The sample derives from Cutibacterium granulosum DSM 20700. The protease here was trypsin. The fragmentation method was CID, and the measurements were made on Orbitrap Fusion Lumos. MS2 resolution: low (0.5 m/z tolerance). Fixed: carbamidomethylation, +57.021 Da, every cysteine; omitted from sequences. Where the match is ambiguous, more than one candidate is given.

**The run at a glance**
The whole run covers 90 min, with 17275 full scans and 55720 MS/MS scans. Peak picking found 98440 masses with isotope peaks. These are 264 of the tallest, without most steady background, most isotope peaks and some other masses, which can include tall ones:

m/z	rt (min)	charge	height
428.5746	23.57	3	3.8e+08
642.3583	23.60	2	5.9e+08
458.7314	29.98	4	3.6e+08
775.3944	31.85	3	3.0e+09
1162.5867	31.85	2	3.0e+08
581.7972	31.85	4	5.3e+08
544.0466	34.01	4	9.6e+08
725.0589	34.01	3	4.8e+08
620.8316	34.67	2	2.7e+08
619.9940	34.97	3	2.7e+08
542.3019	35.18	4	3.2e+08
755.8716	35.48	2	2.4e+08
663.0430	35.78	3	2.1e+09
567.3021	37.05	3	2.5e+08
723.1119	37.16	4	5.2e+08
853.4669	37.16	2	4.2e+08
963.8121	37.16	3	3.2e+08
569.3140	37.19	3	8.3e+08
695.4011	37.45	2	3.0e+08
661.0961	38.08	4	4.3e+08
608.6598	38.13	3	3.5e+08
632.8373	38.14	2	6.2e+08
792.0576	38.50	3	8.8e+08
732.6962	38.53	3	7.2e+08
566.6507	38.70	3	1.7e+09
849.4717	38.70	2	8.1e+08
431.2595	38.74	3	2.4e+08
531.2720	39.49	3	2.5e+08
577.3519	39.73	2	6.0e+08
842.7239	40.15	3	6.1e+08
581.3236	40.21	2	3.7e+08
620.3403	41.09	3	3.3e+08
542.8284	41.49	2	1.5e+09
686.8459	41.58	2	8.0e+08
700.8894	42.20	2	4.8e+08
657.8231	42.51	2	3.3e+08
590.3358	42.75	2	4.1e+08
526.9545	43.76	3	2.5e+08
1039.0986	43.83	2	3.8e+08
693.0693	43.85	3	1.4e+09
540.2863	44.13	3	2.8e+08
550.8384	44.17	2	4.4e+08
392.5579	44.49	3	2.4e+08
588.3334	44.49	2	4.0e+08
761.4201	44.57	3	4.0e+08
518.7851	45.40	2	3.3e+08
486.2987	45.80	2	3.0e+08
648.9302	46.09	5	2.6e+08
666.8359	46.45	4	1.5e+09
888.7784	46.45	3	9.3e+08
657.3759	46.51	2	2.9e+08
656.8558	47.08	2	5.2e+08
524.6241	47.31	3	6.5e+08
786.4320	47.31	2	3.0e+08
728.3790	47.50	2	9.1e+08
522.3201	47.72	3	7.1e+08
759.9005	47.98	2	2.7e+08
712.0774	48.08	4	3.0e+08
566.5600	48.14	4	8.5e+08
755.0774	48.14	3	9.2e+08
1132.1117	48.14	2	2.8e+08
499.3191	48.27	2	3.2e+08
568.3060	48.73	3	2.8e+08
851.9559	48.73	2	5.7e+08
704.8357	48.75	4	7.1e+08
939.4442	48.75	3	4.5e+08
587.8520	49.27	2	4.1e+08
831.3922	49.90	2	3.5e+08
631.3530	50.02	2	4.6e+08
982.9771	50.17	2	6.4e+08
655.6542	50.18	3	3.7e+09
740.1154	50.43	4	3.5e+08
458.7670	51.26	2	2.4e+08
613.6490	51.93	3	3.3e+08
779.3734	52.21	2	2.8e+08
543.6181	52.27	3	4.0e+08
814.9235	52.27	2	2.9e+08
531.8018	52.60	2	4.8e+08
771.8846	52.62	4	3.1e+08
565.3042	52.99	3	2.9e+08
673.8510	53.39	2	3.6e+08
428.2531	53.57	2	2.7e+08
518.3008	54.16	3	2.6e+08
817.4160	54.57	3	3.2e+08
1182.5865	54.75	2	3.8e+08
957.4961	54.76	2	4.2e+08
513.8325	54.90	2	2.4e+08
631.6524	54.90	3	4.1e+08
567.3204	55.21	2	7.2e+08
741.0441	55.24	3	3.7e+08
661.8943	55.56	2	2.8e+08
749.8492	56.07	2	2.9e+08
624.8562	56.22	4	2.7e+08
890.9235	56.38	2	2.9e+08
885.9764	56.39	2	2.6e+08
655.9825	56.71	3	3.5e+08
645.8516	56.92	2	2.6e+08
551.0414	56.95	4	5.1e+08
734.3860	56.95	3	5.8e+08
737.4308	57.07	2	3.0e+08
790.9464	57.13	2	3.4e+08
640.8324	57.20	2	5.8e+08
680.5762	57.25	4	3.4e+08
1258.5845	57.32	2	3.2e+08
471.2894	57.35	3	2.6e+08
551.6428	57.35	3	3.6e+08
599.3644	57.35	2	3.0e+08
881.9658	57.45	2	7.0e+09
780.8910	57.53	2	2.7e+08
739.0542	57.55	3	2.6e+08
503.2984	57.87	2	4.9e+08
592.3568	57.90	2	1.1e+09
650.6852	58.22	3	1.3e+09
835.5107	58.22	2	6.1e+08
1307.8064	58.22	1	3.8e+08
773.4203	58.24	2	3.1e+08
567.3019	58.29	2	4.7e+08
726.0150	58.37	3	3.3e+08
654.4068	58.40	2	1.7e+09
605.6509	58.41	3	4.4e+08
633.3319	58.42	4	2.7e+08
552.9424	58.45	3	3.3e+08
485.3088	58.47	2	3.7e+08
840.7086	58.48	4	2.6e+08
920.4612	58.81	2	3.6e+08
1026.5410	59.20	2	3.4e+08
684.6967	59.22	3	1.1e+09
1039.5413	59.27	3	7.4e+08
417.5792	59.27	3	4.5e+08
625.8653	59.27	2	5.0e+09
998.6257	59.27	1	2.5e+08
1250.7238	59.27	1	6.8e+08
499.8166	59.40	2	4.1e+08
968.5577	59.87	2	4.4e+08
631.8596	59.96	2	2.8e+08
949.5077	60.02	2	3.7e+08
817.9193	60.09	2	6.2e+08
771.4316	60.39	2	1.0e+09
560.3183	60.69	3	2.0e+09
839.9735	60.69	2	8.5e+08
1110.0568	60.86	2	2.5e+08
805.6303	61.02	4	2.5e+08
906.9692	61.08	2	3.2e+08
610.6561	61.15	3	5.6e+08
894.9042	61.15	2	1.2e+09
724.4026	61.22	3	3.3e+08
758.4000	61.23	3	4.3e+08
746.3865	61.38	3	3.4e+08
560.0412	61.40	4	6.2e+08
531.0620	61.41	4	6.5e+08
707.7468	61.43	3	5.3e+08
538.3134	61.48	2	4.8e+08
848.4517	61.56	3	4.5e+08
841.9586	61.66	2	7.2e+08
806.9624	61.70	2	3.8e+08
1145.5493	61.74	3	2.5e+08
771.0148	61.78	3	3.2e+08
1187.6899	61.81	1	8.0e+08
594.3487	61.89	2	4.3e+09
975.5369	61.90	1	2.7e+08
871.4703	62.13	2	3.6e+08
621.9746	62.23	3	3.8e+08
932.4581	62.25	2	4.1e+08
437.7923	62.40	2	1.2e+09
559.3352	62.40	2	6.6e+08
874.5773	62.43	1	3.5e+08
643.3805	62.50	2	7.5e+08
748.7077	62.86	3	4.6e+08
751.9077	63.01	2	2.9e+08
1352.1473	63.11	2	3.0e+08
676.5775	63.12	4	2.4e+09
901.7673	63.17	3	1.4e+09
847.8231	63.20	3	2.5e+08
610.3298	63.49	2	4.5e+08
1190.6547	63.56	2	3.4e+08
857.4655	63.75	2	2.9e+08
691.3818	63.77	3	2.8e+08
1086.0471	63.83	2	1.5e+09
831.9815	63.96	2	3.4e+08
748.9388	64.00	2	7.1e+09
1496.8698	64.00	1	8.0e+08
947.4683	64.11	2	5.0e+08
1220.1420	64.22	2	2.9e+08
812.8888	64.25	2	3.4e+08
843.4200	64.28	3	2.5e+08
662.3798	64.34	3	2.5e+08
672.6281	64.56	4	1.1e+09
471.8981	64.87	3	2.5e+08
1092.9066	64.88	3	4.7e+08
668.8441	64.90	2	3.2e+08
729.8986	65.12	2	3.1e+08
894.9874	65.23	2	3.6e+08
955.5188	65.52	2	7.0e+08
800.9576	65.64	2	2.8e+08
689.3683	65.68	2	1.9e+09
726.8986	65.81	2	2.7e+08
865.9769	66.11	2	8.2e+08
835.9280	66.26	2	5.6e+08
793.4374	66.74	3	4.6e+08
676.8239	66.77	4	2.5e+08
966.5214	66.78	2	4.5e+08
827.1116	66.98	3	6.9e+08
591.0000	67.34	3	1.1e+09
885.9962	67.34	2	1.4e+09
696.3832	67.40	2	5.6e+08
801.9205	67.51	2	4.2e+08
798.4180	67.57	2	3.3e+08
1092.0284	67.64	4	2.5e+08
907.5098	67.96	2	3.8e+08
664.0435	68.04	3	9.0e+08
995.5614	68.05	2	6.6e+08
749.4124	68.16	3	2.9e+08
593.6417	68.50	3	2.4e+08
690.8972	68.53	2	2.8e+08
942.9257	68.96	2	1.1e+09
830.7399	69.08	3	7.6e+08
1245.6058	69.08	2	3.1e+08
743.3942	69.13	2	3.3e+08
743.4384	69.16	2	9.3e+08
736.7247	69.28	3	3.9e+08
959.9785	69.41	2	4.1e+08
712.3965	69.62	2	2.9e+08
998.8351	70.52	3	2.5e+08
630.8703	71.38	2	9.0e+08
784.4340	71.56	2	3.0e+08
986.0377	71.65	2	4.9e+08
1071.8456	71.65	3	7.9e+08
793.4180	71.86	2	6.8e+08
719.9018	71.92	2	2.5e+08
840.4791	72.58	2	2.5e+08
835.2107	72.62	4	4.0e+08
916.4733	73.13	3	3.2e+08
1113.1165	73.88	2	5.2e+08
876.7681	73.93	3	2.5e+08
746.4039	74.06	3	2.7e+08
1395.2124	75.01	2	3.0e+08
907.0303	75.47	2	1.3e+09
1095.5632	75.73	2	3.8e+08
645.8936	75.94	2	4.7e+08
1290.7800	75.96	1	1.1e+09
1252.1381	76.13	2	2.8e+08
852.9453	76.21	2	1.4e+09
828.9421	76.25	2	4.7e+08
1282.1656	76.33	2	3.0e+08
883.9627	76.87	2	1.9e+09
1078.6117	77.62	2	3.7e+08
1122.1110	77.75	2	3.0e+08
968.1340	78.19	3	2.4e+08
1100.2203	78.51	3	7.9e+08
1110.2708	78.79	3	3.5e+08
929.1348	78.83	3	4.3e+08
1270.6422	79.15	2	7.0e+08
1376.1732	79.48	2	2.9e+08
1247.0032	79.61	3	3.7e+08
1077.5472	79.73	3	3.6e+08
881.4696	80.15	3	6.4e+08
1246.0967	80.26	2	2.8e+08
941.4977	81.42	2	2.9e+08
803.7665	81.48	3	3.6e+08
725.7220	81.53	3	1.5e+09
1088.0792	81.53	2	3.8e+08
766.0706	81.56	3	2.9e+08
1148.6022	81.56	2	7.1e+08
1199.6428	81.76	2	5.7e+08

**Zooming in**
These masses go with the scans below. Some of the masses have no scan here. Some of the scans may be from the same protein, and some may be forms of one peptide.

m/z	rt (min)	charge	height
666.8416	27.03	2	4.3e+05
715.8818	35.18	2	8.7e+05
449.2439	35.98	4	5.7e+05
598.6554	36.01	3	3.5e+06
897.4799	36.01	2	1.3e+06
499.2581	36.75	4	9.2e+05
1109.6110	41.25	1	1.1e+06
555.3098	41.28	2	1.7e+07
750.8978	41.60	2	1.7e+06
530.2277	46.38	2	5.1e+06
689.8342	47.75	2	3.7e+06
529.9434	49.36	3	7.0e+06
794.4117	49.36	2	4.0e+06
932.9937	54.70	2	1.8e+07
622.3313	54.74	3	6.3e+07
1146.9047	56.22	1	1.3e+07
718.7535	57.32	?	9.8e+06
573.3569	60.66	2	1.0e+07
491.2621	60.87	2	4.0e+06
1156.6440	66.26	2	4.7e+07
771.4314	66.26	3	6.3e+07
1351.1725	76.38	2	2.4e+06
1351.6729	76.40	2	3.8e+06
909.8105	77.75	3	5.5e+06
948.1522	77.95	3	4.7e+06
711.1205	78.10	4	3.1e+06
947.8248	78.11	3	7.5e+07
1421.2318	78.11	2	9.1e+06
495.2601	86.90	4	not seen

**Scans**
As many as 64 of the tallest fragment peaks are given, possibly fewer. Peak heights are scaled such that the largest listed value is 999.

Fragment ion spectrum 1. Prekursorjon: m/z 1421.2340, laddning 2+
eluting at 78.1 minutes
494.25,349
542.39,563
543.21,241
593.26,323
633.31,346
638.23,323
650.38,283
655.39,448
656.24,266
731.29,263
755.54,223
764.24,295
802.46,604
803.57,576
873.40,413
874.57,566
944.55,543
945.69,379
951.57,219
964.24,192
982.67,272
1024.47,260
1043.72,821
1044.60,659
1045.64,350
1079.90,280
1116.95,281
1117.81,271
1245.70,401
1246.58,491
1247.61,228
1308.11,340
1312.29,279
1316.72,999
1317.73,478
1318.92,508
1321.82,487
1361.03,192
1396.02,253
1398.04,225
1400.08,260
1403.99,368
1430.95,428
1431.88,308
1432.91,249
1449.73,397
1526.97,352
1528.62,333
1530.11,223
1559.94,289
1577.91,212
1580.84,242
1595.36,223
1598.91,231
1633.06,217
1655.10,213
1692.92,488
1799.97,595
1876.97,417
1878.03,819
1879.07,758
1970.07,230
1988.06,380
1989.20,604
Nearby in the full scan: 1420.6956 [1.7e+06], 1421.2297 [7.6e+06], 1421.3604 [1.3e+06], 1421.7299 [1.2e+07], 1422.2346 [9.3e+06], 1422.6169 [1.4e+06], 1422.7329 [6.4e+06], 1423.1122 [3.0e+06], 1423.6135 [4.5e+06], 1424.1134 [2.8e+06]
Fragment annotation: {"542.39": "y4", "655.39": "y5 +I", "802.46": "y6 +F", "873.40": "y7 +A", "944.55": "y8 +A", "1043.72": "y9 +V", "1245.70": "y11 +SD", "1316.72": "y12 +A", "1876.97": "y17", "1116.95": "y21^2", "494.25": "b5-NH3", "650.38": "b7-NH3", "543.21": "y4 iso1", "945.69": "y8 iso1", "1044.60": "y9 iso1", "1317.73": "y12 iso1"}
Match: NSPLVVGLGQGENFLASDVAAFIEHTR 90%
Protein: Glutamine--fructose-6-phosphate aminotransferase [isomerizing] (glmS, A0A9X5R205)

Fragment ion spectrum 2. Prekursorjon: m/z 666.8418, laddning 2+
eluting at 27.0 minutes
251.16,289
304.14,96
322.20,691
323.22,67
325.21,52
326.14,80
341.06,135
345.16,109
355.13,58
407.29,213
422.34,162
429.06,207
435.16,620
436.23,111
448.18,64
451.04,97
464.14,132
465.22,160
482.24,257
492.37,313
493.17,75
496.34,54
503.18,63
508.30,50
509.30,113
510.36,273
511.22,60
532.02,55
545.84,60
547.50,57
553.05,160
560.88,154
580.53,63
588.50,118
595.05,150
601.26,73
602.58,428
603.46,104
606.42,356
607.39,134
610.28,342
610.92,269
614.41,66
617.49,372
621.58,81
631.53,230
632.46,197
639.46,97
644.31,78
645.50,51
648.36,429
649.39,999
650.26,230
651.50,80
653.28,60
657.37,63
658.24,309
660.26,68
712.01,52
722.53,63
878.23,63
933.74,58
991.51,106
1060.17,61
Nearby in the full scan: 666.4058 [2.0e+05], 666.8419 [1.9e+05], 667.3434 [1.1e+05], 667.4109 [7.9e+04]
Fragment annotation: nothing assigned
Match: no confident match

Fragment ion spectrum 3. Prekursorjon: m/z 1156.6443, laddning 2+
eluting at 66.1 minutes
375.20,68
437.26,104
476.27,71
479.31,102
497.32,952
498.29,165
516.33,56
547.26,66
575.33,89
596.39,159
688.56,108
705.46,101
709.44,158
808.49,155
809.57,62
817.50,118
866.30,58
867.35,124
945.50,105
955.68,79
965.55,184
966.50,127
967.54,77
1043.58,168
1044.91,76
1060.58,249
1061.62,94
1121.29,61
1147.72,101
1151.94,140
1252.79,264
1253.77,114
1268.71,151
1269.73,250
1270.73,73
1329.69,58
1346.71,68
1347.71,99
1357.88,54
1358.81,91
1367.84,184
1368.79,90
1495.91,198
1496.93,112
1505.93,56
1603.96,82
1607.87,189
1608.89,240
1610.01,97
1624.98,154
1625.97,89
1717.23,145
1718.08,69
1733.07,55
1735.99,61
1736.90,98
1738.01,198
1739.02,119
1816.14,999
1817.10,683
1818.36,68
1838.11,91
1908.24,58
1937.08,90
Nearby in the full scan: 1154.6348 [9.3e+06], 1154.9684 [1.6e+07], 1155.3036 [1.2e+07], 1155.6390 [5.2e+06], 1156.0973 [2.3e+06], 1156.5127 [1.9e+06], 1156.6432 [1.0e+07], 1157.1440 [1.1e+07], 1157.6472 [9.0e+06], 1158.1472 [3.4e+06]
Fragment annotation: {"497.32": "y5", "596.39": "y6 +V", "709.44": "y7 +I", "808.49": "y8 +V", "955.68": "y9 +F", "1151.94": "y11 +PV", "1252.79": "y12 +T", "1367.84": "y13 +D", "1495.91": "y14 +Q", "1624.98": "y15 +E", "1738.01": "y16 +I", "1908.24": "y18 +AV", "476.27": "b5", "575.33": "b6 +V", "688.56": "b7 +I", "817.50": "b8 +E", "945.50": "b9 +Q", "1060.58": "b10 +D", "1357.88": "b13 +TPV", "1603.96": "b15 +FV", "1816.14": "b17 +IV", "479.31": "y5-H2O", "1607.87": "y15-NH3", "1043.58": "b10-NH3", "547.26": "a6", "1329.69": "a13", "1147.72": "precursor-H2O^2", "498.29": "y5 iso1", "809.57": "y8 iso1", "1061.62": "b10 iso1", "1253.77": "y12 iso1", "1368.79": "y13 iso1", "1496.93": "y14 iso1", "1625.97": "y15 iso1", "1739.02": "y16 iso1", "1817.10": "b17 iso1"}
Match: HGPIAVIEQDTPVFVIVPPAGR 99%
Protein: Glutamine--fructose-6-phosphate aminotransferase [isomerizing] (glmS, A0A9X5R205)

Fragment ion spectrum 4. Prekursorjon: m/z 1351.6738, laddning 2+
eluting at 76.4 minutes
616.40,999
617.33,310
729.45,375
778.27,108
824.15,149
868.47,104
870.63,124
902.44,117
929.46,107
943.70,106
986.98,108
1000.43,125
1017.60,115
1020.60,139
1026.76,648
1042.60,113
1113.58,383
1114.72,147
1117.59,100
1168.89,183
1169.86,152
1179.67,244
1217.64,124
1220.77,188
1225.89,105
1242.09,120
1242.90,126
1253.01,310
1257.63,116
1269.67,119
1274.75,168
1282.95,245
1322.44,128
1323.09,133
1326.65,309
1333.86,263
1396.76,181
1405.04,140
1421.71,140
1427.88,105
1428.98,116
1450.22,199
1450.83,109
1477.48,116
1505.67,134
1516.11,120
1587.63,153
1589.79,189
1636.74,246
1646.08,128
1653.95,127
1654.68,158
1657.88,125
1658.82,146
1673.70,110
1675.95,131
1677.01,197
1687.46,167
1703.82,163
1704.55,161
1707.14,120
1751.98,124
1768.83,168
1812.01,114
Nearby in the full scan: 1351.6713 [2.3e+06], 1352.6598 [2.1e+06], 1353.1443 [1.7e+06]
Fragment annotation: {"616.40": "y5", "729.45": "y6 +L", "929.46": "y8 +SL", "1026.76": "y9 +P", "1113.58": "y10 +S", "1427.88": "y12 +WQ", "902.44": "b9", "1017.60": "b10 +D", "1274.75": "b12 +EQ", "1675.95": "b15 +WQS", "1257.63": "b12-NH3", "1657.88": "b15-H2O", "1658.82": "b15-NH3", "617.33": "y5 iso1", "1114.72": "y10 iso1", "1428.98": "y12 iso1"}
Match: LLGATMDISDEQWQSPSLLPGWTR isolated at M+1 98%
Protein: Mycothiol-dependent maleylpyruvate isomerase (H641_06660, U1F9H1)

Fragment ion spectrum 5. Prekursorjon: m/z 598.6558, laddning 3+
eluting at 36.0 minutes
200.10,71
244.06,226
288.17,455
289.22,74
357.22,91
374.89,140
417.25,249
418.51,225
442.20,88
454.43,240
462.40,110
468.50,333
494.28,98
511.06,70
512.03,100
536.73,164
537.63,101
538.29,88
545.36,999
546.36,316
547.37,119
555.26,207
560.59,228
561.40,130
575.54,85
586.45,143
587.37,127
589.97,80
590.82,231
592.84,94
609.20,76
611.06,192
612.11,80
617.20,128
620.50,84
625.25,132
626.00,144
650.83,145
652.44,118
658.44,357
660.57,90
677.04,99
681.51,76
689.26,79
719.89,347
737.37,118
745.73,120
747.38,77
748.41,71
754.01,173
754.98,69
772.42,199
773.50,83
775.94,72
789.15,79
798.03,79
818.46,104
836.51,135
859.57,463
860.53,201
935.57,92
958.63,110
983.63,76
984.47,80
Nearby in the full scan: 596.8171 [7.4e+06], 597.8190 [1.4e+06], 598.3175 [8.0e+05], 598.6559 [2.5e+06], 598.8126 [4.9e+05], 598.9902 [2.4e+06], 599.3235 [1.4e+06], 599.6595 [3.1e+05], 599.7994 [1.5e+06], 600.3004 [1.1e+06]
Fragment annotation: {"288.17": "y2 +IR", "417.25": "y3 +E", "545.36": "y4 +Q", "658.44": "y5 +I", "772.42": "y6 +N", "859.57": "y7 +S", "958.63": "y8 +V", "650.83": "y11^2 +DKV", "719.89": "y12^2 +H", "775.94": "y13^2 +L", "244.06": "b2 +DQ", "357.22": "b3 +L", "494.28": "b4 +H", "609.20": "b5 +D", "737.37": "b6 +K", "836.51": "b7 +V", "935.57": "b8 +V", "468.50": "b8^2", "512.03": "b9^2 +S", "689.26": "b12^2 +NIQ", "754.01": "b13^2 +E", "818.46": "b7-H2O", "546.36": "y4 iso1", "773.50": "y6 iso1", "860.53": "y7 iso1"}
Match: DQLHDKVVSNIQEIR 99%
Protein: Glutamine--fructose-6-phosphate aminotransferase [isomerizing] (glmS, A0A9X5R205)

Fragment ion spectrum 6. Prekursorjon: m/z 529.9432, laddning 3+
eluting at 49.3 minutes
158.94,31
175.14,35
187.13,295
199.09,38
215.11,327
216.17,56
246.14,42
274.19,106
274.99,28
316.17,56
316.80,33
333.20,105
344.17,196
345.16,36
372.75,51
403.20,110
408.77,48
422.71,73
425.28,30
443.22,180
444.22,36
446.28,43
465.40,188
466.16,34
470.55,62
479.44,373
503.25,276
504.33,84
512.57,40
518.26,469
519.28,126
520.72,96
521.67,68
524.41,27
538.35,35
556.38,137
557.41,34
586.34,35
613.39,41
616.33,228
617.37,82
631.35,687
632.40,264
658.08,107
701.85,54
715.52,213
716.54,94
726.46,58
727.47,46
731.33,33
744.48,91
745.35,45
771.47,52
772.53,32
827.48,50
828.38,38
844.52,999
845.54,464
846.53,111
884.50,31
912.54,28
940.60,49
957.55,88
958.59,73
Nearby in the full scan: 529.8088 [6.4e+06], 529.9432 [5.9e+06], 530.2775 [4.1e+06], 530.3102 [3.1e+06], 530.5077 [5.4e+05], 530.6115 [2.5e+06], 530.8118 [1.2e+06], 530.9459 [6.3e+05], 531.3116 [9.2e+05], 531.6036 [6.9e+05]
Fragment annotation: {"175.14": "y1 +R", "403.20": "y3 +EV", "518.26": "y4 +D", "631.35": "y5 +L", "316.17": "y5^2", "744.48": "y6 +I", "372.75": "y6^2", "731.33": "b6", "844.52": "b7 +L", "422.71": "b7^2", "957.55": "b8 +I", "479.44": "b8^2", "613.39": "y5-H2O", "726.46": "y6-H2O", "246.14": "a2", "274.19": "y2 or b2", "658.08": "y11^2 or b11^2", "519.28": "y4 iso1", "632.40": "y5 iso1", "745.35": "y6 iso1", "845.54": "b7 iso1"}
Match: WSDRGELILDEVR 99%
Protein: Glutamine--fructose-6-phosphate aminotransferase [isomerizing] (glmS, A0A9X5R205)

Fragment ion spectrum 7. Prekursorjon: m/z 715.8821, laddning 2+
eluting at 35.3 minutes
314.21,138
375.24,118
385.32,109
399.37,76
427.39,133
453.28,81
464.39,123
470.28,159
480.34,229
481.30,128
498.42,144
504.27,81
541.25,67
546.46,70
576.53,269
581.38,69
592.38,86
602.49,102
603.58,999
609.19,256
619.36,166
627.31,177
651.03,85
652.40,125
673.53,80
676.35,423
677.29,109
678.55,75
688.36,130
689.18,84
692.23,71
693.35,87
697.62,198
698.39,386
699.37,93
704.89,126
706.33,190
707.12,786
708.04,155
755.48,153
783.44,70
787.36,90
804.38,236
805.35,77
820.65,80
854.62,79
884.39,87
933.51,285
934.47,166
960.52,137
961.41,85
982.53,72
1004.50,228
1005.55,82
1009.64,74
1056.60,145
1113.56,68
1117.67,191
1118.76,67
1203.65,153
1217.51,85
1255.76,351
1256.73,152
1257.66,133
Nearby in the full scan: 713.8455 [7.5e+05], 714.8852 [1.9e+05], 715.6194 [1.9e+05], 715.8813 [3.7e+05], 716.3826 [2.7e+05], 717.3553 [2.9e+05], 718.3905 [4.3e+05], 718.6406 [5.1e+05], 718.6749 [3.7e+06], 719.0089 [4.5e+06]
Fragment annotation: {"375.24": "y3 +TVR", "504.27": "y4 +E", "619.36": "y5 +D", "676.35": "y6 +G", "804.38": "y7 +Q", "933.51": "y8 +E", "1004.50": "y9 +A", "1117.67": "y10 +L", "314.21": "b3 +TIV", "427.39": "b4 +L", "498.42": "b5 +A", "627.31": "b6 +E", "755.48": "b7 +Q", "1056.60": "b10 +GDE", "787.36": "y7-NH3", "480.34": "b5-H2O", "399.37": "a4", "707.12": "precursor-H2O^2", "677.29": "y6 iso1", "805.35": "y7 iso1", "934.47": "y8 iso1", "1005.55": "y9 iso1", "1118.76": "y10 iso1"}
Match: TIVLAEQGDETVR 99%
Protein: Glutamine--fructose-6-phosphate aminotransferase [isomerizing] (glmS, A0A9X5R205)

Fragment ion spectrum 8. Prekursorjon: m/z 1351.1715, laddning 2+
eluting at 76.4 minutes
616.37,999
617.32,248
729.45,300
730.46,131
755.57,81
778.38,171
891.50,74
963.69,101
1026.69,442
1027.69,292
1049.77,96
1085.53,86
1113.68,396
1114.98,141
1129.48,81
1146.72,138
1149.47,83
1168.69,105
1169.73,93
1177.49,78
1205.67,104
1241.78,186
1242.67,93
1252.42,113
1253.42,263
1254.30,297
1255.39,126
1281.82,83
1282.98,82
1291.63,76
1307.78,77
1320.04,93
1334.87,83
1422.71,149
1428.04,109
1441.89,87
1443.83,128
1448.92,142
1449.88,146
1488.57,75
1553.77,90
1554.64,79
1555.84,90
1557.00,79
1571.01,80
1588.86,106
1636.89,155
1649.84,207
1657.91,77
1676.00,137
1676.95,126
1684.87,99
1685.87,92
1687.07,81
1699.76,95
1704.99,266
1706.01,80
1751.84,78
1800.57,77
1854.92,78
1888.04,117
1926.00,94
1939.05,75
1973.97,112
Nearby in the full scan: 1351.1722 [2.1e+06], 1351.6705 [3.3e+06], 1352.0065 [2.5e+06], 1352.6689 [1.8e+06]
Fragment annotation: {"616.37": "y5", "729.45": "y6 +L", "1026.69": "y9 +PSL", "1113.68": "y10 +S", "1241.78": "y11 +Q", "1428.04": "y12 +W", "1555.84": "y13 +Q", "1684.87": "y14 +E", "1146.72": "b11", "1588.86": "b14 +QWQ", "1676.00": "b15 +S", "891.50": "y15-H2O^2", "1443.83": "b13-NH3", "1657.91": "b15-H2O", "617.32": "y5 iso1", "730.46": "y6 iso1", "1027.69": "y9 iso1", "1242.67": "y11 iso1", "1557.00": "y13 iso1", "1676.95": "b15 iso1", "1685.87": "y14 iso1"}
Match: LLGATMDISDEQWQSPSLLPGWTR 90%
Protein: Mycothiol-dependent maleylpyruvate isomerase (H641_06660, U1F9H1)

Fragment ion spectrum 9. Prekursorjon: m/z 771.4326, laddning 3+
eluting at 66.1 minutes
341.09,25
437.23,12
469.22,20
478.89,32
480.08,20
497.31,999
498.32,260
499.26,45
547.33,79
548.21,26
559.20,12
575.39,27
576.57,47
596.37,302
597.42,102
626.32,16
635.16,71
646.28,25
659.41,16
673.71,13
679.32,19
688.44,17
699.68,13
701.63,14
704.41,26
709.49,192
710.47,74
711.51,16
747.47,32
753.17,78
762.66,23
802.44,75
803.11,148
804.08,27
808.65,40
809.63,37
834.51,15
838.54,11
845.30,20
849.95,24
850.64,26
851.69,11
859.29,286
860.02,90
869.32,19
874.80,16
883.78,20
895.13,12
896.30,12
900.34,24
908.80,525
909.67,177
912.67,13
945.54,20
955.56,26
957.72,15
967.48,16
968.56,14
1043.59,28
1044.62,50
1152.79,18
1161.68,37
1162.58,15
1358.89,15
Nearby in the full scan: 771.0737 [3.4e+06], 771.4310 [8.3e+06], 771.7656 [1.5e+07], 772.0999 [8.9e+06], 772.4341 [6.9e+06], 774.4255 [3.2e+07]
Same neutral mass as scan 3, at another charge and at about the same time. Shared peaks include that scan's b6, y5, y6, y7, y8 and y9.
Fragment annotation: {"497.31": "y5", "596.37": "y6 +V", "709.49": "y7 +I", "808.65": "y8 +V", "955.56": "y9 +F", "576.57": "y11^2 +PV", "575.39": "b6", "1161.68": "b11", "753.17": "b14^2 +PVF", "802.44": "b15^2 +V", "859.29": "b16^2 +I", "908.80": "b17^2 +V", "1043.59": "b10-NH3", "498.32": "y5 iso1", "597.42": "y6 iso1", "710.47": "y7 iso1", "1162.58": "b11 iso1"}
Match: HGPIAVIEQDTPVFVIVPPAGR 90%
Protein: Glutamine--fructose-6-phosphate aminotransferase [isomerizing] (glmS, A0A9X5R205)

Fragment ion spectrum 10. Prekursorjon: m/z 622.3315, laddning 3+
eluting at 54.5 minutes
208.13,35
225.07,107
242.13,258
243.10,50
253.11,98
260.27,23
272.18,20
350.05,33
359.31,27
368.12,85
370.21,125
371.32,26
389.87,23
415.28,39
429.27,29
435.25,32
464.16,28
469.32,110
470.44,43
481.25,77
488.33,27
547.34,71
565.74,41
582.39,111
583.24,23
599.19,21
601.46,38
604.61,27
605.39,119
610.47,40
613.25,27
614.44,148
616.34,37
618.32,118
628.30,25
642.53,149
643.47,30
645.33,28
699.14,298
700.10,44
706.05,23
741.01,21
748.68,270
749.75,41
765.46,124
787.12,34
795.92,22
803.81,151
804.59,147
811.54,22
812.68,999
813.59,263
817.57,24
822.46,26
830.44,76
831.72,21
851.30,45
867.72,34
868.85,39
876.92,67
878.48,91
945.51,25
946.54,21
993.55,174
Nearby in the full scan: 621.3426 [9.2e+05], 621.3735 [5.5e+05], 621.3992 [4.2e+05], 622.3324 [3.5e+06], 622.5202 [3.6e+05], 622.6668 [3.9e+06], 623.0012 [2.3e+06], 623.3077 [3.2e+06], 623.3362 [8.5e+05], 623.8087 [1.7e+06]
Fragment annotation: {"359.31": "y3 +LAR", "488.33": "y4 +E", "811.54": "y7 +SVH", "642.53": "y11^2", "699.14": "y12^2 +L", "748.68": "y13^2 +V", "812.68": "y14^2 +Q", "242.13": "b2 +IQ", "370.21": "b3 +Q", "469.32": "b4 +V", "582.39": "b5 +L", "225.07": "b2-NH3", "371.32": "b3 iso1", "470.44": "b4 iso1", "583.24": "b5 iso1"}
Match: IQQVLDDIESVHELAR 99%
Protein: Glutamine--fructose-6-phosphate aminotransferase [isomerizing] (glmS, A0A9X5R205)

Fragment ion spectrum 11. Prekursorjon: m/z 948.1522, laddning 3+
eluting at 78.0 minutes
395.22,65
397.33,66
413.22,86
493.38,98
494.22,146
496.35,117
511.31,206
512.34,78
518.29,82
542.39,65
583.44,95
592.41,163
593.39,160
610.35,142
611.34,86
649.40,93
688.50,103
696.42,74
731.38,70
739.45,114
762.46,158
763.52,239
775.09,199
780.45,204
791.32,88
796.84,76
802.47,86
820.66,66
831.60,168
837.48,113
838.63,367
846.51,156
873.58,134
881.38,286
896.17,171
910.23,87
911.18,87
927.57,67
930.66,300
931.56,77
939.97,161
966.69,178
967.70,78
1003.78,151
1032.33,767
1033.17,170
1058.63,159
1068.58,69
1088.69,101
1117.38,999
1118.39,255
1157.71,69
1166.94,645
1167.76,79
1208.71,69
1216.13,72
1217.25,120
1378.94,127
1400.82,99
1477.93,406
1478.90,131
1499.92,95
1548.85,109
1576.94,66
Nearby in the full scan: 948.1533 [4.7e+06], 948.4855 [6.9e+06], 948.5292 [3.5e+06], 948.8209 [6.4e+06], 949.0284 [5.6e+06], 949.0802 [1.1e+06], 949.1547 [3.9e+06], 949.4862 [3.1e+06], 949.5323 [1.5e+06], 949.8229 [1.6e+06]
Relative to scan 1, this peptide measures about 0.98 Da heavier. Recurring here: scan 1's y4, y6, y7 and y21^2.
Fragment annotation: {"413.22": "y3 +HTR", "542.39": "y4 +E", "802.47": "y6 +FI", "873.58": "y7 +A", "1576.94": "y14", "846.51": "y15^2 +N(+0.98)", "1003.78": "y18^2 +QGE", "1032.33": "y19^2 +G", "688.50": "y19^3", "1088.69": "y20^2 +L", "1117.38": "y21^2 +G", "1166.94": "y22^2 +V", "881.38": "y25^3 +PLV", "511.31": "b5", "610.35": "b6 +V", "780.45": "b8 +GL", "837.48": "b9 +G", "927.57": "y8-NH3", "930.66": "y17-H2O^2", "1157.71": "y22-H2O^2", "493.38": "b5-H2O", "494.22": "b5-NH3", "592.41": "b6-H2O", "649.40": "b7-H2O", "762.46": "b8-H2O", "763.52": "b8-NH3", "512.34": "b5 iso1"}
Match: NSPLVVGLGQGEN(+0.98)FLASDVAAFIEHTR 70% / NSPLVVGLGQ(+0.98)GENFLASDVAAFIEHTR 15%
Protein: Glutamine--fructose-6-phosphate aminotransferase [isomerizing] (glmS, A0A9X5R205)

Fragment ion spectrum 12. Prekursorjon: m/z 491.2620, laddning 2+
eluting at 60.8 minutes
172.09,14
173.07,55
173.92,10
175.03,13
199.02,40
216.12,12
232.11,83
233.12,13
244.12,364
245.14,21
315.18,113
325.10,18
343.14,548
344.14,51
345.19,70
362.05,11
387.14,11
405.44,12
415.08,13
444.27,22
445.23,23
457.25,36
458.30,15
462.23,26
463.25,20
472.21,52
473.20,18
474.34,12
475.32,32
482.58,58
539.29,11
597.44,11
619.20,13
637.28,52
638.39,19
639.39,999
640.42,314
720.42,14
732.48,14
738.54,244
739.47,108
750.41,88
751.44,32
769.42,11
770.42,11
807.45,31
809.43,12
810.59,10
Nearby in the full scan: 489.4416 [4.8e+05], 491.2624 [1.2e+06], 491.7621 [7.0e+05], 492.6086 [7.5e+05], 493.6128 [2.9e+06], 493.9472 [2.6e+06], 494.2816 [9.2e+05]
Fragment annotation: {"232.11": "y2 +GR", "345.19": "y3 +L", "639.39": "y5 +FF", "738.54": "y6 +V", "173.07": "b2 +DG", "244.12": "b3 +A", "343.14": "b4 +V", "637.28": "b6 +FF", "750.41": "b7 +L", "807.45": "b8 +G", "475.32": "y4-NH3", "472.21": "b5-H2O", "315.18": "a4", "462.23": "a5", "473.20": "b5-H2O iso1", "638.39": "b6 iso1", "640.42": "y5 iso1", "739.47": "y6 iso1", "751.44": "b7 iso1"}
Match: DGAVFFLGR 99%
Protein: Glutamine--fructose-6-phosphate aminotransferase [isomerizing] (glmS, A0A9X5R205)

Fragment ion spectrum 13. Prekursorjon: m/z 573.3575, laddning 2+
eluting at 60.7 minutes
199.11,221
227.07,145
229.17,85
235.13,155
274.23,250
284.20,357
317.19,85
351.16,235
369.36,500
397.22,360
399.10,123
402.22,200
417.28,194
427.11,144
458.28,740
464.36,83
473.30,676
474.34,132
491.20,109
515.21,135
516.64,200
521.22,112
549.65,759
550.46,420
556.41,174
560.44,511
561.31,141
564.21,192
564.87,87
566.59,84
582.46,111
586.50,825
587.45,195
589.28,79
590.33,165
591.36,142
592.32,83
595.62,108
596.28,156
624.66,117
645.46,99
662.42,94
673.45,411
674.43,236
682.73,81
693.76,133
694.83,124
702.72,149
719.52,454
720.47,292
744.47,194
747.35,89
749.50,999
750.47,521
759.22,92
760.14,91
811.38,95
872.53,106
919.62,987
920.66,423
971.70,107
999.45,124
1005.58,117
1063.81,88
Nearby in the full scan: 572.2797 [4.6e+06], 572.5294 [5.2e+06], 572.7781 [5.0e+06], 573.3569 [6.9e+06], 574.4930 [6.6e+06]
Fragment annotation: {"274.23": "y2 +VR", "402.22": "y3 +Q", "473.30": "y4 +A", "586.50": "y5 +L", "749.50": "y6 +Y", "919.62": "y8 +GL", "227.07": "b2 +LL", "284.20": "b3 +G", "397.22": "b4 +L", "560.44": "b5 +Y", "673.45": "b6 +L", "744.47": "b7 +A", "872.53": "b8 +Q", "971.70": "b9 +V", "199.11": "a2", "645.46": "a6", "474.34": "y4 iso1", "561.31": "b5 iso1", "587.45": "y5 iso1", "674.43": "b6 iso1", "750.47": "y6 iso1", "920.66": "y8 iso1"}
Match: LLGLYLAQVR 99%
Protein: Glutamine--fructose-6-phosphate aminotransferase [isomerizing] (glmS, A0A9X5R205)

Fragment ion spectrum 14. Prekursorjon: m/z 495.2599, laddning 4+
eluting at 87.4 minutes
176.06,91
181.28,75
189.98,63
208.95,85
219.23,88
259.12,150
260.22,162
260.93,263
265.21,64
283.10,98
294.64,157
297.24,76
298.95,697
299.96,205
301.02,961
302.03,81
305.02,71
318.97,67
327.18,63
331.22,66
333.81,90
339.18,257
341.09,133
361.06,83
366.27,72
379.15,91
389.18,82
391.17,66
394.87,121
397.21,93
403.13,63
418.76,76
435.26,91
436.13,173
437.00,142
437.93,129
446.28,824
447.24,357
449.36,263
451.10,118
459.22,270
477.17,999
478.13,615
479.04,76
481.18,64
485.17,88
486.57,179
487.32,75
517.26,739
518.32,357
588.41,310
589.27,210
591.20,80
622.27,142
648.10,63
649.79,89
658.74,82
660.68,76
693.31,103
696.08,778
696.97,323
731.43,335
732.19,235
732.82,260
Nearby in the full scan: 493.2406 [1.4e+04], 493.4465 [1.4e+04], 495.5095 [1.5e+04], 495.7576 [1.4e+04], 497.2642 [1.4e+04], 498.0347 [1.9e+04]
Fragment annotation: {"260.22": "y2 +LK", "389.18": "y3 +E", "446.28": "y4 +G", "517.26": "y5 +A", "588.41": "y6 +A", "696.08": "b12^2", "731.43": "b13^2 +A"}
Match: LKEIAYMHAEGFAAGELK 90%
Protein: Glutamine--fructose-6-phosphate aminotransferase [isomerizing] (glmS, A0A9X5R205)

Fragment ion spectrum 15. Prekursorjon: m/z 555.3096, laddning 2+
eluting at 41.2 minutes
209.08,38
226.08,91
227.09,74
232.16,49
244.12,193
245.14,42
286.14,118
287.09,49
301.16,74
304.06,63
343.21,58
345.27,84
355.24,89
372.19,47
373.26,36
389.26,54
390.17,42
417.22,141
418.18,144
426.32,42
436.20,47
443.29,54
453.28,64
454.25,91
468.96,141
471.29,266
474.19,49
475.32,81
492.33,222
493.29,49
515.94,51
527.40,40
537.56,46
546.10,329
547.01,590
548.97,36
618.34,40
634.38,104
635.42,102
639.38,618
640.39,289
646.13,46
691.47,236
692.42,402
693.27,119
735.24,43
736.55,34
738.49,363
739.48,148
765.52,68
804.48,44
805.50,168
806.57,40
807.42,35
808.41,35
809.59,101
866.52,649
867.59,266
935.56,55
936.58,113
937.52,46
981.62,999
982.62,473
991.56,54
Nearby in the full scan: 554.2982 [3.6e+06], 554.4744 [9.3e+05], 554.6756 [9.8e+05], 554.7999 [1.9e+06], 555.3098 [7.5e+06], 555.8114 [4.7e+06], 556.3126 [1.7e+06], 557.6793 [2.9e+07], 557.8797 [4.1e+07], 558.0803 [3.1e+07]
Against scan 12, the neutral mass is about 128.10 Da heavier. Shared peaks include scan 12's y2, y3, y5 and y6. Moved by the same mass: scan 12's b2 to 301.16 (b3 here), b3 to 372.19 (b4 here), b4 to 471.29 (b5 here), b6 to 765.52 (b7 here), b8 to 935.56 (b9 here).
Fragment annotation: {"232.16": "y2 +GR", "345.27": "y3 +L", "492.33": "y4 +F", "639.38": "y5 +F", "738.49": "y6 +V", "809.59": "y7 +A", "866.52": "y8 +G", "981.62": "y9 +D", "244.12": "b2 +KD", "301.16": "b3 +G", "372.19": "b4 +A", "471.29": "b5 +V", "618.34": "b6 +F", "765.52": "b7 +F", "935.56": "b9 +LG", "475.32": "y4-NH3", "226.08": "b2-H2O", "355.24": "b4-NH3", "453.28": "b5-H2O", "454.25": "b5-NH3", "443.29": "a5", "546.10": "precursor-H2O^2", "493.29": "y4 iso1", "640.39": "y5 iso1", "739.48": "y6 iso1", "867.59": "y8 iso1", "982.62": "y9 iso1"}
Match: KDGAVFFLGR 99%
Protein: Glutamine--fructose-6-phosphate aminotransferase [isomerizing] (glmS, A0A9X5R205)

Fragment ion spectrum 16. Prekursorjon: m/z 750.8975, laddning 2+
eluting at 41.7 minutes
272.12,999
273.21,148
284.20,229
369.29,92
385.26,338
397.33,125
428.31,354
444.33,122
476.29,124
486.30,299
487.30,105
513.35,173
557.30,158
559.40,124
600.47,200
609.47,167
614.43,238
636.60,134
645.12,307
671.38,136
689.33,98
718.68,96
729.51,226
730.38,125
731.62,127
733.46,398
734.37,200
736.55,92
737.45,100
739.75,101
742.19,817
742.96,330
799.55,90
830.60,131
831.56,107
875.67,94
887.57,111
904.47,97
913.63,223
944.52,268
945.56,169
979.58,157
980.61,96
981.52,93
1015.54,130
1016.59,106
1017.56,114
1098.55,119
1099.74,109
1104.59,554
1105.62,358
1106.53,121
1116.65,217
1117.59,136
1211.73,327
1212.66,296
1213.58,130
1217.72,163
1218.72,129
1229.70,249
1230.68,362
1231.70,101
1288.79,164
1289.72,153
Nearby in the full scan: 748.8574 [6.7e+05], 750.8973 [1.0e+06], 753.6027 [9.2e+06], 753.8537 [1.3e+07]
Fragment annotation: {"272.12": "y2 +PR", "385.26": "y3 +I", "486.30": "y4 +T", "614.43": "y6 +GA", "729.51": "y7 +N(+0.98)", "830.60": "y8 +T", "1104.59": "y10 +CN", "1217.72": "y11 +I", "609.47": "y11^2", "1288.79": "y12 +A", "645.12": "y12^2", "284.20": "b3 +VIA", "397.33": "b4 +I", "671.38": "b6 +CN", "887.57": "b8 +TN(+0.98)", "1015.54": "b10 +GA", "1116.65": "b11 +T", "1229.70": "b12 +I", "1098.55": "b11-H2O", "1211.73": "b12-H2O", "369.29": "a4", "557.30": "b5 or y5", "944.52": "y9 or b9", "742.19": "precursor-H2O^2", "487.30": "y4 iso1", "730.38": "y7 iso1", "1016.59": "b10 iso1", "1105.62": "y10 iso1", "1117.59": "b11 iso1", "1218.72": "y11 iso1", "1289.72": "y12 iso1"}
Match: VIAICNTN(+0.98)GATIPR 99%
Protein: Glutamine--fructose-6-phosphate aminotransferase [isomerizing] (glmS, A0A9X5R205)

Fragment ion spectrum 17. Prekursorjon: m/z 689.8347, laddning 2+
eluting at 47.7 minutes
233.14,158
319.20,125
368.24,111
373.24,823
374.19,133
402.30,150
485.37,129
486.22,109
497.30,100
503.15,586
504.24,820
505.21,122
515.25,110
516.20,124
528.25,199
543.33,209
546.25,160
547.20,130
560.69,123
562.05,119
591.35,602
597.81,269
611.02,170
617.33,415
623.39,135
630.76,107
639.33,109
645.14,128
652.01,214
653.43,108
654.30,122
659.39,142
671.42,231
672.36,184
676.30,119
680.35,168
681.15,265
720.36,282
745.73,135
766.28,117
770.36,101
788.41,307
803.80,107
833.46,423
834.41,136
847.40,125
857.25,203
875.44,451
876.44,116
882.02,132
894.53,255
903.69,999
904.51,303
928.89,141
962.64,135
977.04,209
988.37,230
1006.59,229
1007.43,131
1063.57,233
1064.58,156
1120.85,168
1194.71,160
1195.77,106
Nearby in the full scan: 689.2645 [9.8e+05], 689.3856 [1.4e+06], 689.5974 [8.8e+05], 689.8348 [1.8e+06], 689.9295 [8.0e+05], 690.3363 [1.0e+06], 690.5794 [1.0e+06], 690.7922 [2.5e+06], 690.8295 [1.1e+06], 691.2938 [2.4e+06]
Fragment annotation: {"373.24": "y3 +PEK", "504.24": "y4 +M", "591.35": "y5 +S", "720.36": "y6 +E", "833.46": "y7 +L", "1063.57": "y9 +TE", "1194.71": "y10 +M", "597.81": "y10^2", "654.30": "y11^2 +I", "546.25": "b5", "659.39": "b6 +L", "788.41": "b7 +E", "875.44": "b8 +S", "1006.59": "b9 +M", "528.25": "b5-H2O", "770.36": "b7-H2O", "681.15": "precursor-H2O^2", "374.19": "y3 iso1", "505.21": "y4 iso1", "834.41": "y7 iso1", "876.44": "b8 iso1", "1007.43": "b9 iso1", "1064.58": "y9 iso1", "1195.77": "y10 iso1"}
Match: AIMTELESMPEK 99%
Protein: Glutamine--fructose-6-phosphate aminotransferase [isomerizing] (glmS, A0A9X5R205)

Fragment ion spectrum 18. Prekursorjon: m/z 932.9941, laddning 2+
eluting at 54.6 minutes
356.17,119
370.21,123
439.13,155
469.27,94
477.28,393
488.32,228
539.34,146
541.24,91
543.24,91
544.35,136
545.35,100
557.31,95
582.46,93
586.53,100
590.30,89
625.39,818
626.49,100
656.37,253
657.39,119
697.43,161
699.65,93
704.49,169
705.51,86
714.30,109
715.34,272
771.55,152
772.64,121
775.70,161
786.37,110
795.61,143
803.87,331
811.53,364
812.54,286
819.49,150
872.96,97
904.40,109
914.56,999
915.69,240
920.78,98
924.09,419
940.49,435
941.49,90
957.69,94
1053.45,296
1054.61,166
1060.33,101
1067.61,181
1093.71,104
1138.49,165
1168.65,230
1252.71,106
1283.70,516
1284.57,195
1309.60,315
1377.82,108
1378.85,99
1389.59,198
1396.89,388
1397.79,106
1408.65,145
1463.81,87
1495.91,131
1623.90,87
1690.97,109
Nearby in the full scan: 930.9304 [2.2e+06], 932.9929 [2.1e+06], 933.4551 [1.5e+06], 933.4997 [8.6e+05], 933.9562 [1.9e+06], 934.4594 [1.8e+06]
The same neutral mass as scan 10, in a different charge state and at about the same time. Shared peaks include that scan's b3, b4, b5, y4 and y7.
Fragment annotation: {"488.32": "y4", "625.39": "y5 +H", "811.53": "y7 +SV", "940.49": "y8 +E", "1168.65": "y10 +DI", "1283.70": "y11 +D", "1396.89": "y12 +L", "1495.91": "y13 +V", "1623.90": "y14 +Q", "370.21": "b3 +IQQ", "469.27": "b4 +V", "582.46": "b5 +L", "697.43": "b6 +D", "1377.82": "b12", "1690.97": "b15 +ELA", "924.09": "precursor-H2O^2", "626.49": "y5 iso1", "941.49": "y8 iso1", "1284.57": "y11 iso1", "1378.85": "b12 iso1", "1397.79": "y12 iso1"}
Match: IQQVLDDIESVHELAR 99%
Protein: Glutamine--fructose-6-phosphate aminotransferase [isomerizing] (glmS, A0A9X5R205)

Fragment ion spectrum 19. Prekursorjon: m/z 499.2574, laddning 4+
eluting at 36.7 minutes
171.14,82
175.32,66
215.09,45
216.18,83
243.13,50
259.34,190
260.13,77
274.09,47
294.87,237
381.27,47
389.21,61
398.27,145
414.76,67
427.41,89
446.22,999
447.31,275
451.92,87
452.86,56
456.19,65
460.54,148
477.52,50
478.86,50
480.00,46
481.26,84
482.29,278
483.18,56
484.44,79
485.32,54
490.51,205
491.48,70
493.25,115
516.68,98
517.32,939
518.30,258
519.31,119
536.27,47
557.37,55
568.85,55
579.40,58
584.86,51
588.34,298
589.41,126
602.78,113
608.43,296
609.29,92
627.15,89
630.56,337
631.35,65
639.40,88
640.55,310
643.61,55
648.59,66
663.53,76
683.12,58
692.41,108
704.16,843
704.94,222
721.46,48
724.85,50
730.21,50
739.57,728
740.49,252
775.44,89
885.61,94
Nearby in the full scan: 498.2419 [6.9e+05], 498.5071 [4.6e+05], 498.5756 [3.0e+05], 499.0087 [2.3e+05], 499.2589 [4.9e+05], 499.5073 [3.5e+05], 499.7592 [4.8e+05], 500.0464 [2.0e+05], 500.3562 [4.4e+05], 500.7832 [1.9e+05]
Compared with scan 14, the neutral mass is about 15.99 Da heavier. The peaks in common include that scan's y3, y4, y5 and y6. Shifted by that mass, divided by the ion's charge: that scan's b12^2 to 704.16, b13^2 to 739.57.
Fragment annotation: {"389.21": "y3 +ELK", "446.22": "y4 +G", "517.32": "y5 +A", "259.34": "y5^2", "588.34": "y6 +A", "294.87": "y6^2", "484.44": "b4", "630.56": "b11^2", "704.16": "b12^2 +F", "739.57": "b13^2 +A", "447.31": "y4 iso1", "518.30": "y5 iso1", "589.41": "y6 iso1"}
Match: LKEIAYM(+15.99)HAEGFAAGELK 99%
Protein: Glutamine--fructose-6-phosphate aminotransferase [isomerizing] (glmS, A0A9X5R205)

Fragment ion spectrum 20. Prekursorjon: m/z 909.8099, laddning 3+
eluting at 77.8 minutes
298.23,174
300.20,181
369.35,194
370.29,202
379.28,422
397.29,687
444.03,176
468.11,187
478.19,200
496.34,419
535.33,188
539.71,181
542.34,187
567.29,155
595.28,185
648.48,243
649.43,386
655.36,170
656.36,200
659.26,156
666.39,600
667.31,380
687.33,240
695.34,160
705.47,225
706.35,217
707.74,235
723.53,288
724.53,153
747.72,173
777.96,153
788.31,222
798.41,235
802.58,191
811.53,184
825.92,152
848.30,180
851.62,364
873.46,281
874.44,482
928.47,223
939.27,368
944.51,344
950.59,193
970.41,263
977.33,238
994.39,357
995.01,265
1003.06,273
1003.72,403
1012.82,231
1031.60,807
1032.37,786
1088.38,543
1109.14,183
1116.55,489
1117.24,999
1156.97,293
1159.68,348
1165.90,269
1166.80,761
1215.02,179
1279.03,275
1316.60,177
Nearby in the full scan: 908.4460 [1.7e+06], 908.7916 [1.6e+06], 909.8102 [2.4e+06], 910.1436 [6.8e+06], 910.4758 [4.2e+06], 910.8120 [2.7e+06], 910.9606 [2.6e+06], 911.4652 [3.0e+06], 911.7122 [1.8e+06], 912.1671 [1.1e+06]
Compared with scan 1, the neutral mass is about 114.05 Da lighter. The peaks in common include scan 1's y4, y5, y6, y7, y8, y12 and y21^2.
Fragment annotation: {"542.34": "y4", "655.36": "y5 +I", "802.58": "y6 +F", "873.46": "y7 +A", "944.51": "y8 +A", "1316.60": "y12", "939.27": "y17^2", "1003.06": "y18^2 +Q", "1031.60": "y19^2 +G", "1088.38": "y20^2 +L", "1116.55": "y21^2 +G", "777.96": "y22^3 +V", "298.23": "b3 +SPL", "397.29": "b4 +V", "496.34": "b5 +V", "666.39": "b7 +GL", "723.53": "b8 +G", "851.62": "b9 +Q", "928.47": "b19^2", "379.28": "b4-H2O", "535.33": "b6-H2O", "648.48": "b7-H2O", "705.47": "b8-H2O", "724.53": "b8 iso1"}
Match: SPLVVGLGQGENFLASDVAAFIEHTR 99%
Protein: Glutamine--fructose-6-phosphate aminotransferase [isomerizing] (glmS, A0A9X5R205)

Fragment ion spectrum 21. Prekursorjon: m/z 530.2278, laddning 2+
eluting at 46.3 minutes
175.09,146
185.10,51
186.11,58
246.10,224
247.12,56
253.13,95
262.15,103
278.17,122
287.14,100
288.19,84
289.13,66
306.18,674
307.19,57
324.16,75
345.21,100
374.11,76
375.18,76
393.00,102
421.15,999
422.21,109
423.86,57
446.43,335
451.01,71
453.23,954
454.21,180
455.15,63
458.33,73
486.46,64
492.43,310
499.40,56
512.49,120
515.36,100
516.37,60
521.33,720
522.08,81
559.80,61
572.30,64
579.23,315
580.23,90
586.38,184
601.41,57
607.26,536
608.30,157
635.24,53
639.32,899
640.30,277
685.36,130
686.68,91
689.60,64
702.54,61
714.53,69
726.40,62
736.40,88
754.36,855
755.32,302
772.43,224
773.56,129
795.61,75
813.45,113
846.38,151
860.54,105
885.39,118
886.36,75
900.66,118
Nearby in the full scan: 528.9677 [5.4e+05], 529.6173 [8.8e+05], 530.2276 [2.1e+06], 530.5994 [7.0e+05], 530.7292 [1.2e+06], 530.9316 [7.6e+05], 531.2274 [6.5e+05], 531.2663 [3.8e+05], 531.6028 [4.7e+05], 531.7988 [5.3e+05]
Fragment annotation: {"175.09": "y1 +R", "453.23": "y3 +FM", "639.32": "y4 +W", "754.36": "y5 +D", "446.43": "y6^2 +H", "421.15": "b4", "607.26": "b5 +W", "885.39": "b7 +FM", "278.17": "a3", "726.40": "a6", "306.18": "y2 or b3", "736.40": "b6-H2O or y5-H2O", "521.33": "precursor-H2O^2", "422.21": "b4 iso1", "454.21": "y3 iso1", "608.30": "b5 iso1", "640.30": "y4 iso1", "755.32": "y5 iso1", "886.36": "b7 iso1"}
Match: (-17.03)-QGHDWFMR 99%
Protein: Glutamine--fructose-6-phosphate aminotransferase [isomerizing] (glmS, A0A9X5R205)

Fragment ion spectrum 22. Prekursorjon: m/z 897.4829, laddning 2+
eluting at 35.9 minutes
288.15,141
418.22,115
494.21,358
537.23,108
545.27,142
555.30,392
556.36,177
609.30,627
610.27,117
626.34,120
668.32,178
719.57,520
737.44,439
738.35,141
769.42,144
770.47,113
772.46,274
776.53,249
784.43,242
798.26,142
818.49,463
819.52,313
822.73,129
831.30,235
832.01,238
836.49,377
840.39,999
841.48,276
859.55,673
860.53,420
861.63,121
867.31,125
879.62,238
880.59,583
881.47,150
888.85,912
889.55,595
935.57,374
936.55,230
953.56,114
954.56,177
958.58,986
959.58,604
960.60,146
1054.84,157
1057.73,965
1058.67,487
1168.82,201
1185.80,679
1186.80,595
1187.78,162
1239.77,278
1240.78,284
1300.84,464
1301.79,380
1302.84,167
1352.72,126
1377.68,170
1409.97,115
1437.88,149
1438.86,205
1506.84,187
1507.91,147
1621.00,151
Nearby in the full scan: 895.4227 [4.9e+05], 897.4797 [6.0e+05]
Same neutral mass as scan 5, in a different charge state and at about the same time. Recurring here: that scan's b7, b8, y2, y4, y6, y7, y8 and y12^2.
Fragment annotation: {"288.15": "y2 +IR", "545.27": "y4 +QE", "772.46": "y6 +NI", "859.55": "y7 +S", "958.58": "y8 +V", "1057.73": "y9 +V", "1185.80": "y10 +K", "1300.84": "y11 +D", "1437.88": "y12 +H", "719.57": "y12^2", "840.39": "y14^2 +QL", "494.21": "b4", "609.30": "b5 +D", "737.44": "b6 +K", "836.49": "b7 +V", "935.57": "b8 +V", "1377.68": "b12", "1506.84": "b13 +E", "1168.82": "y10-NH3", "818.49": "b7-H2O", "888.85": "precursor-H2O^2", "610.27": "b5 iso1", "738.35": "b6 iso1", "819.52": "b7-H2O iso1", "860.53": "y7 iso1", "936.55": "b8 iso1", "959.58": "y8 iso1", "1058.67": "y9 iso1", "1186.80": "y10 iso1", "1301.79": "y11 iso1", "1507.91": "b13 iso1"}
Match: DQLHDKVVSNIQEIR 99%
Protein: Glutamine--fructose-6-phosphate aminotransferase [isomerizing] (glmS, A0A9X5R205)

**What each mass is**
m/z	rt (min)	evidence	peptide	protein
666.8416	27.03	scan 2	unknown	-
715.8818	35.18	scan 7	TIVLAEQGDETVR	glmS
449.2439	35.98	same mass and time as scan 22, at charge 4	DQLHDKVVSNIQEIR	glmS
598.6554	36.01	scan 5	DQLHDKVVSNIQEIR	glmS
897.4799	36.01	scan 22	DQLHDKVVSNIQEIR	glmS
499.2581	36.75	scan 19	LKEIAYM(+15.99)HAEGFAAGELK	glmS
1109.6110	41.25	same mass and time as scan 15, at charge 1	KDGAVFFLGR	glmS
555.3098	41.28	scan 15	KDGAVFFLGR	glmS
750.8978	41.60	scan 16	VIAICNTN(+0.98)GATIPR	glmS
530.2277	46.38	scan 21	(-17.03)-QGHDWFMR	glmS
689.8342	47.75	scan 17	AIMTELESMPEK	glmS
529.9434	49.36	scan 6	WSDRGELILDEVR	glmS
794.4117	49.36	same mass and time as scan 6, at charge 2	WSDRGELILDEVR	glmS
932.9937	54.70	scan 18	IQQVLDDIESVHELAR	glmS
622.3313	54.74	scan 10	IQQVLDDIESVHELAR	glmS
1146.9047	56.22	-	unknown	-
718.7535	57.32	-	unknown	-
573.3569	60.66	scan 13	LLGLYLAQVR	glmS
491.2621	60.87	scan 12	DGAVFFLGR	glmS
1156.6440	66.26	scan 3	HGPIAVIEQDTPVFVIVPPAGR	glmS
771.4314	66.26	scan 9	HGPIAVIEQDTPVFVIVPPAGR	glmS
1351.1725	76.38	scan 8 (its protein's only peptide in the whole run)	LLGATMDISDEQWQSPSLLPGWTR	Mycothiol-dependent maleylpyruvate isomerase (U1F9H1) (rests on one peptide)
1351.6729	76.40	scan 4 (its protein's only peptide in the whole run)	LLGATMDISDEQWQSPSLLPGWTR isolated at M+1	Mycothiol-dependent maleylpyruvate isomerase (U1F9H1) (rests on one peptide)
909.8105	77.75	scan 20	SPLVVGLGQGENFLASDVAAFIEHTR	glmS
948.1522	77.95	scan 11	NSPLVVGLGQGEN(+0.98)FLASDVAAFIEHTR (site uncertain)	glmS
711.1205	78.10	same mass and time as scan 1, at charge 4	NSPLVVGLGQGENFLASDVAAFIEHTR	glmS
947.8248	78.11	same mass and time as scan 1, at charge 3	NSPLVVGLGQGENFLASDVAAFIEHTR	glmS
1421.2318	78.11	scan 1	NSPLVVGLGQGENFLASDVAAFIEHTR	glmS
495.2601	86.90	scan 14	LKEIAYMHAEGFAAGELK	glmS

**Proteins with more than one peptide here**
- Scans 1, 3, 5, 6, 7, 9, 10, 11, 12, 13, 14, 15, 16, 17, 18, 19, 20, 21 and 22: 14 peptides of Glutamine--fructose-6-phosphate aminotransferase [isomerizing] (glmS, A0A9X5R205). These scans cover residues 178-204, 249-256, 274-286, 372-385, 416-425, 435-462, 467-476, 490-544 and 550-562 of its 615 residues.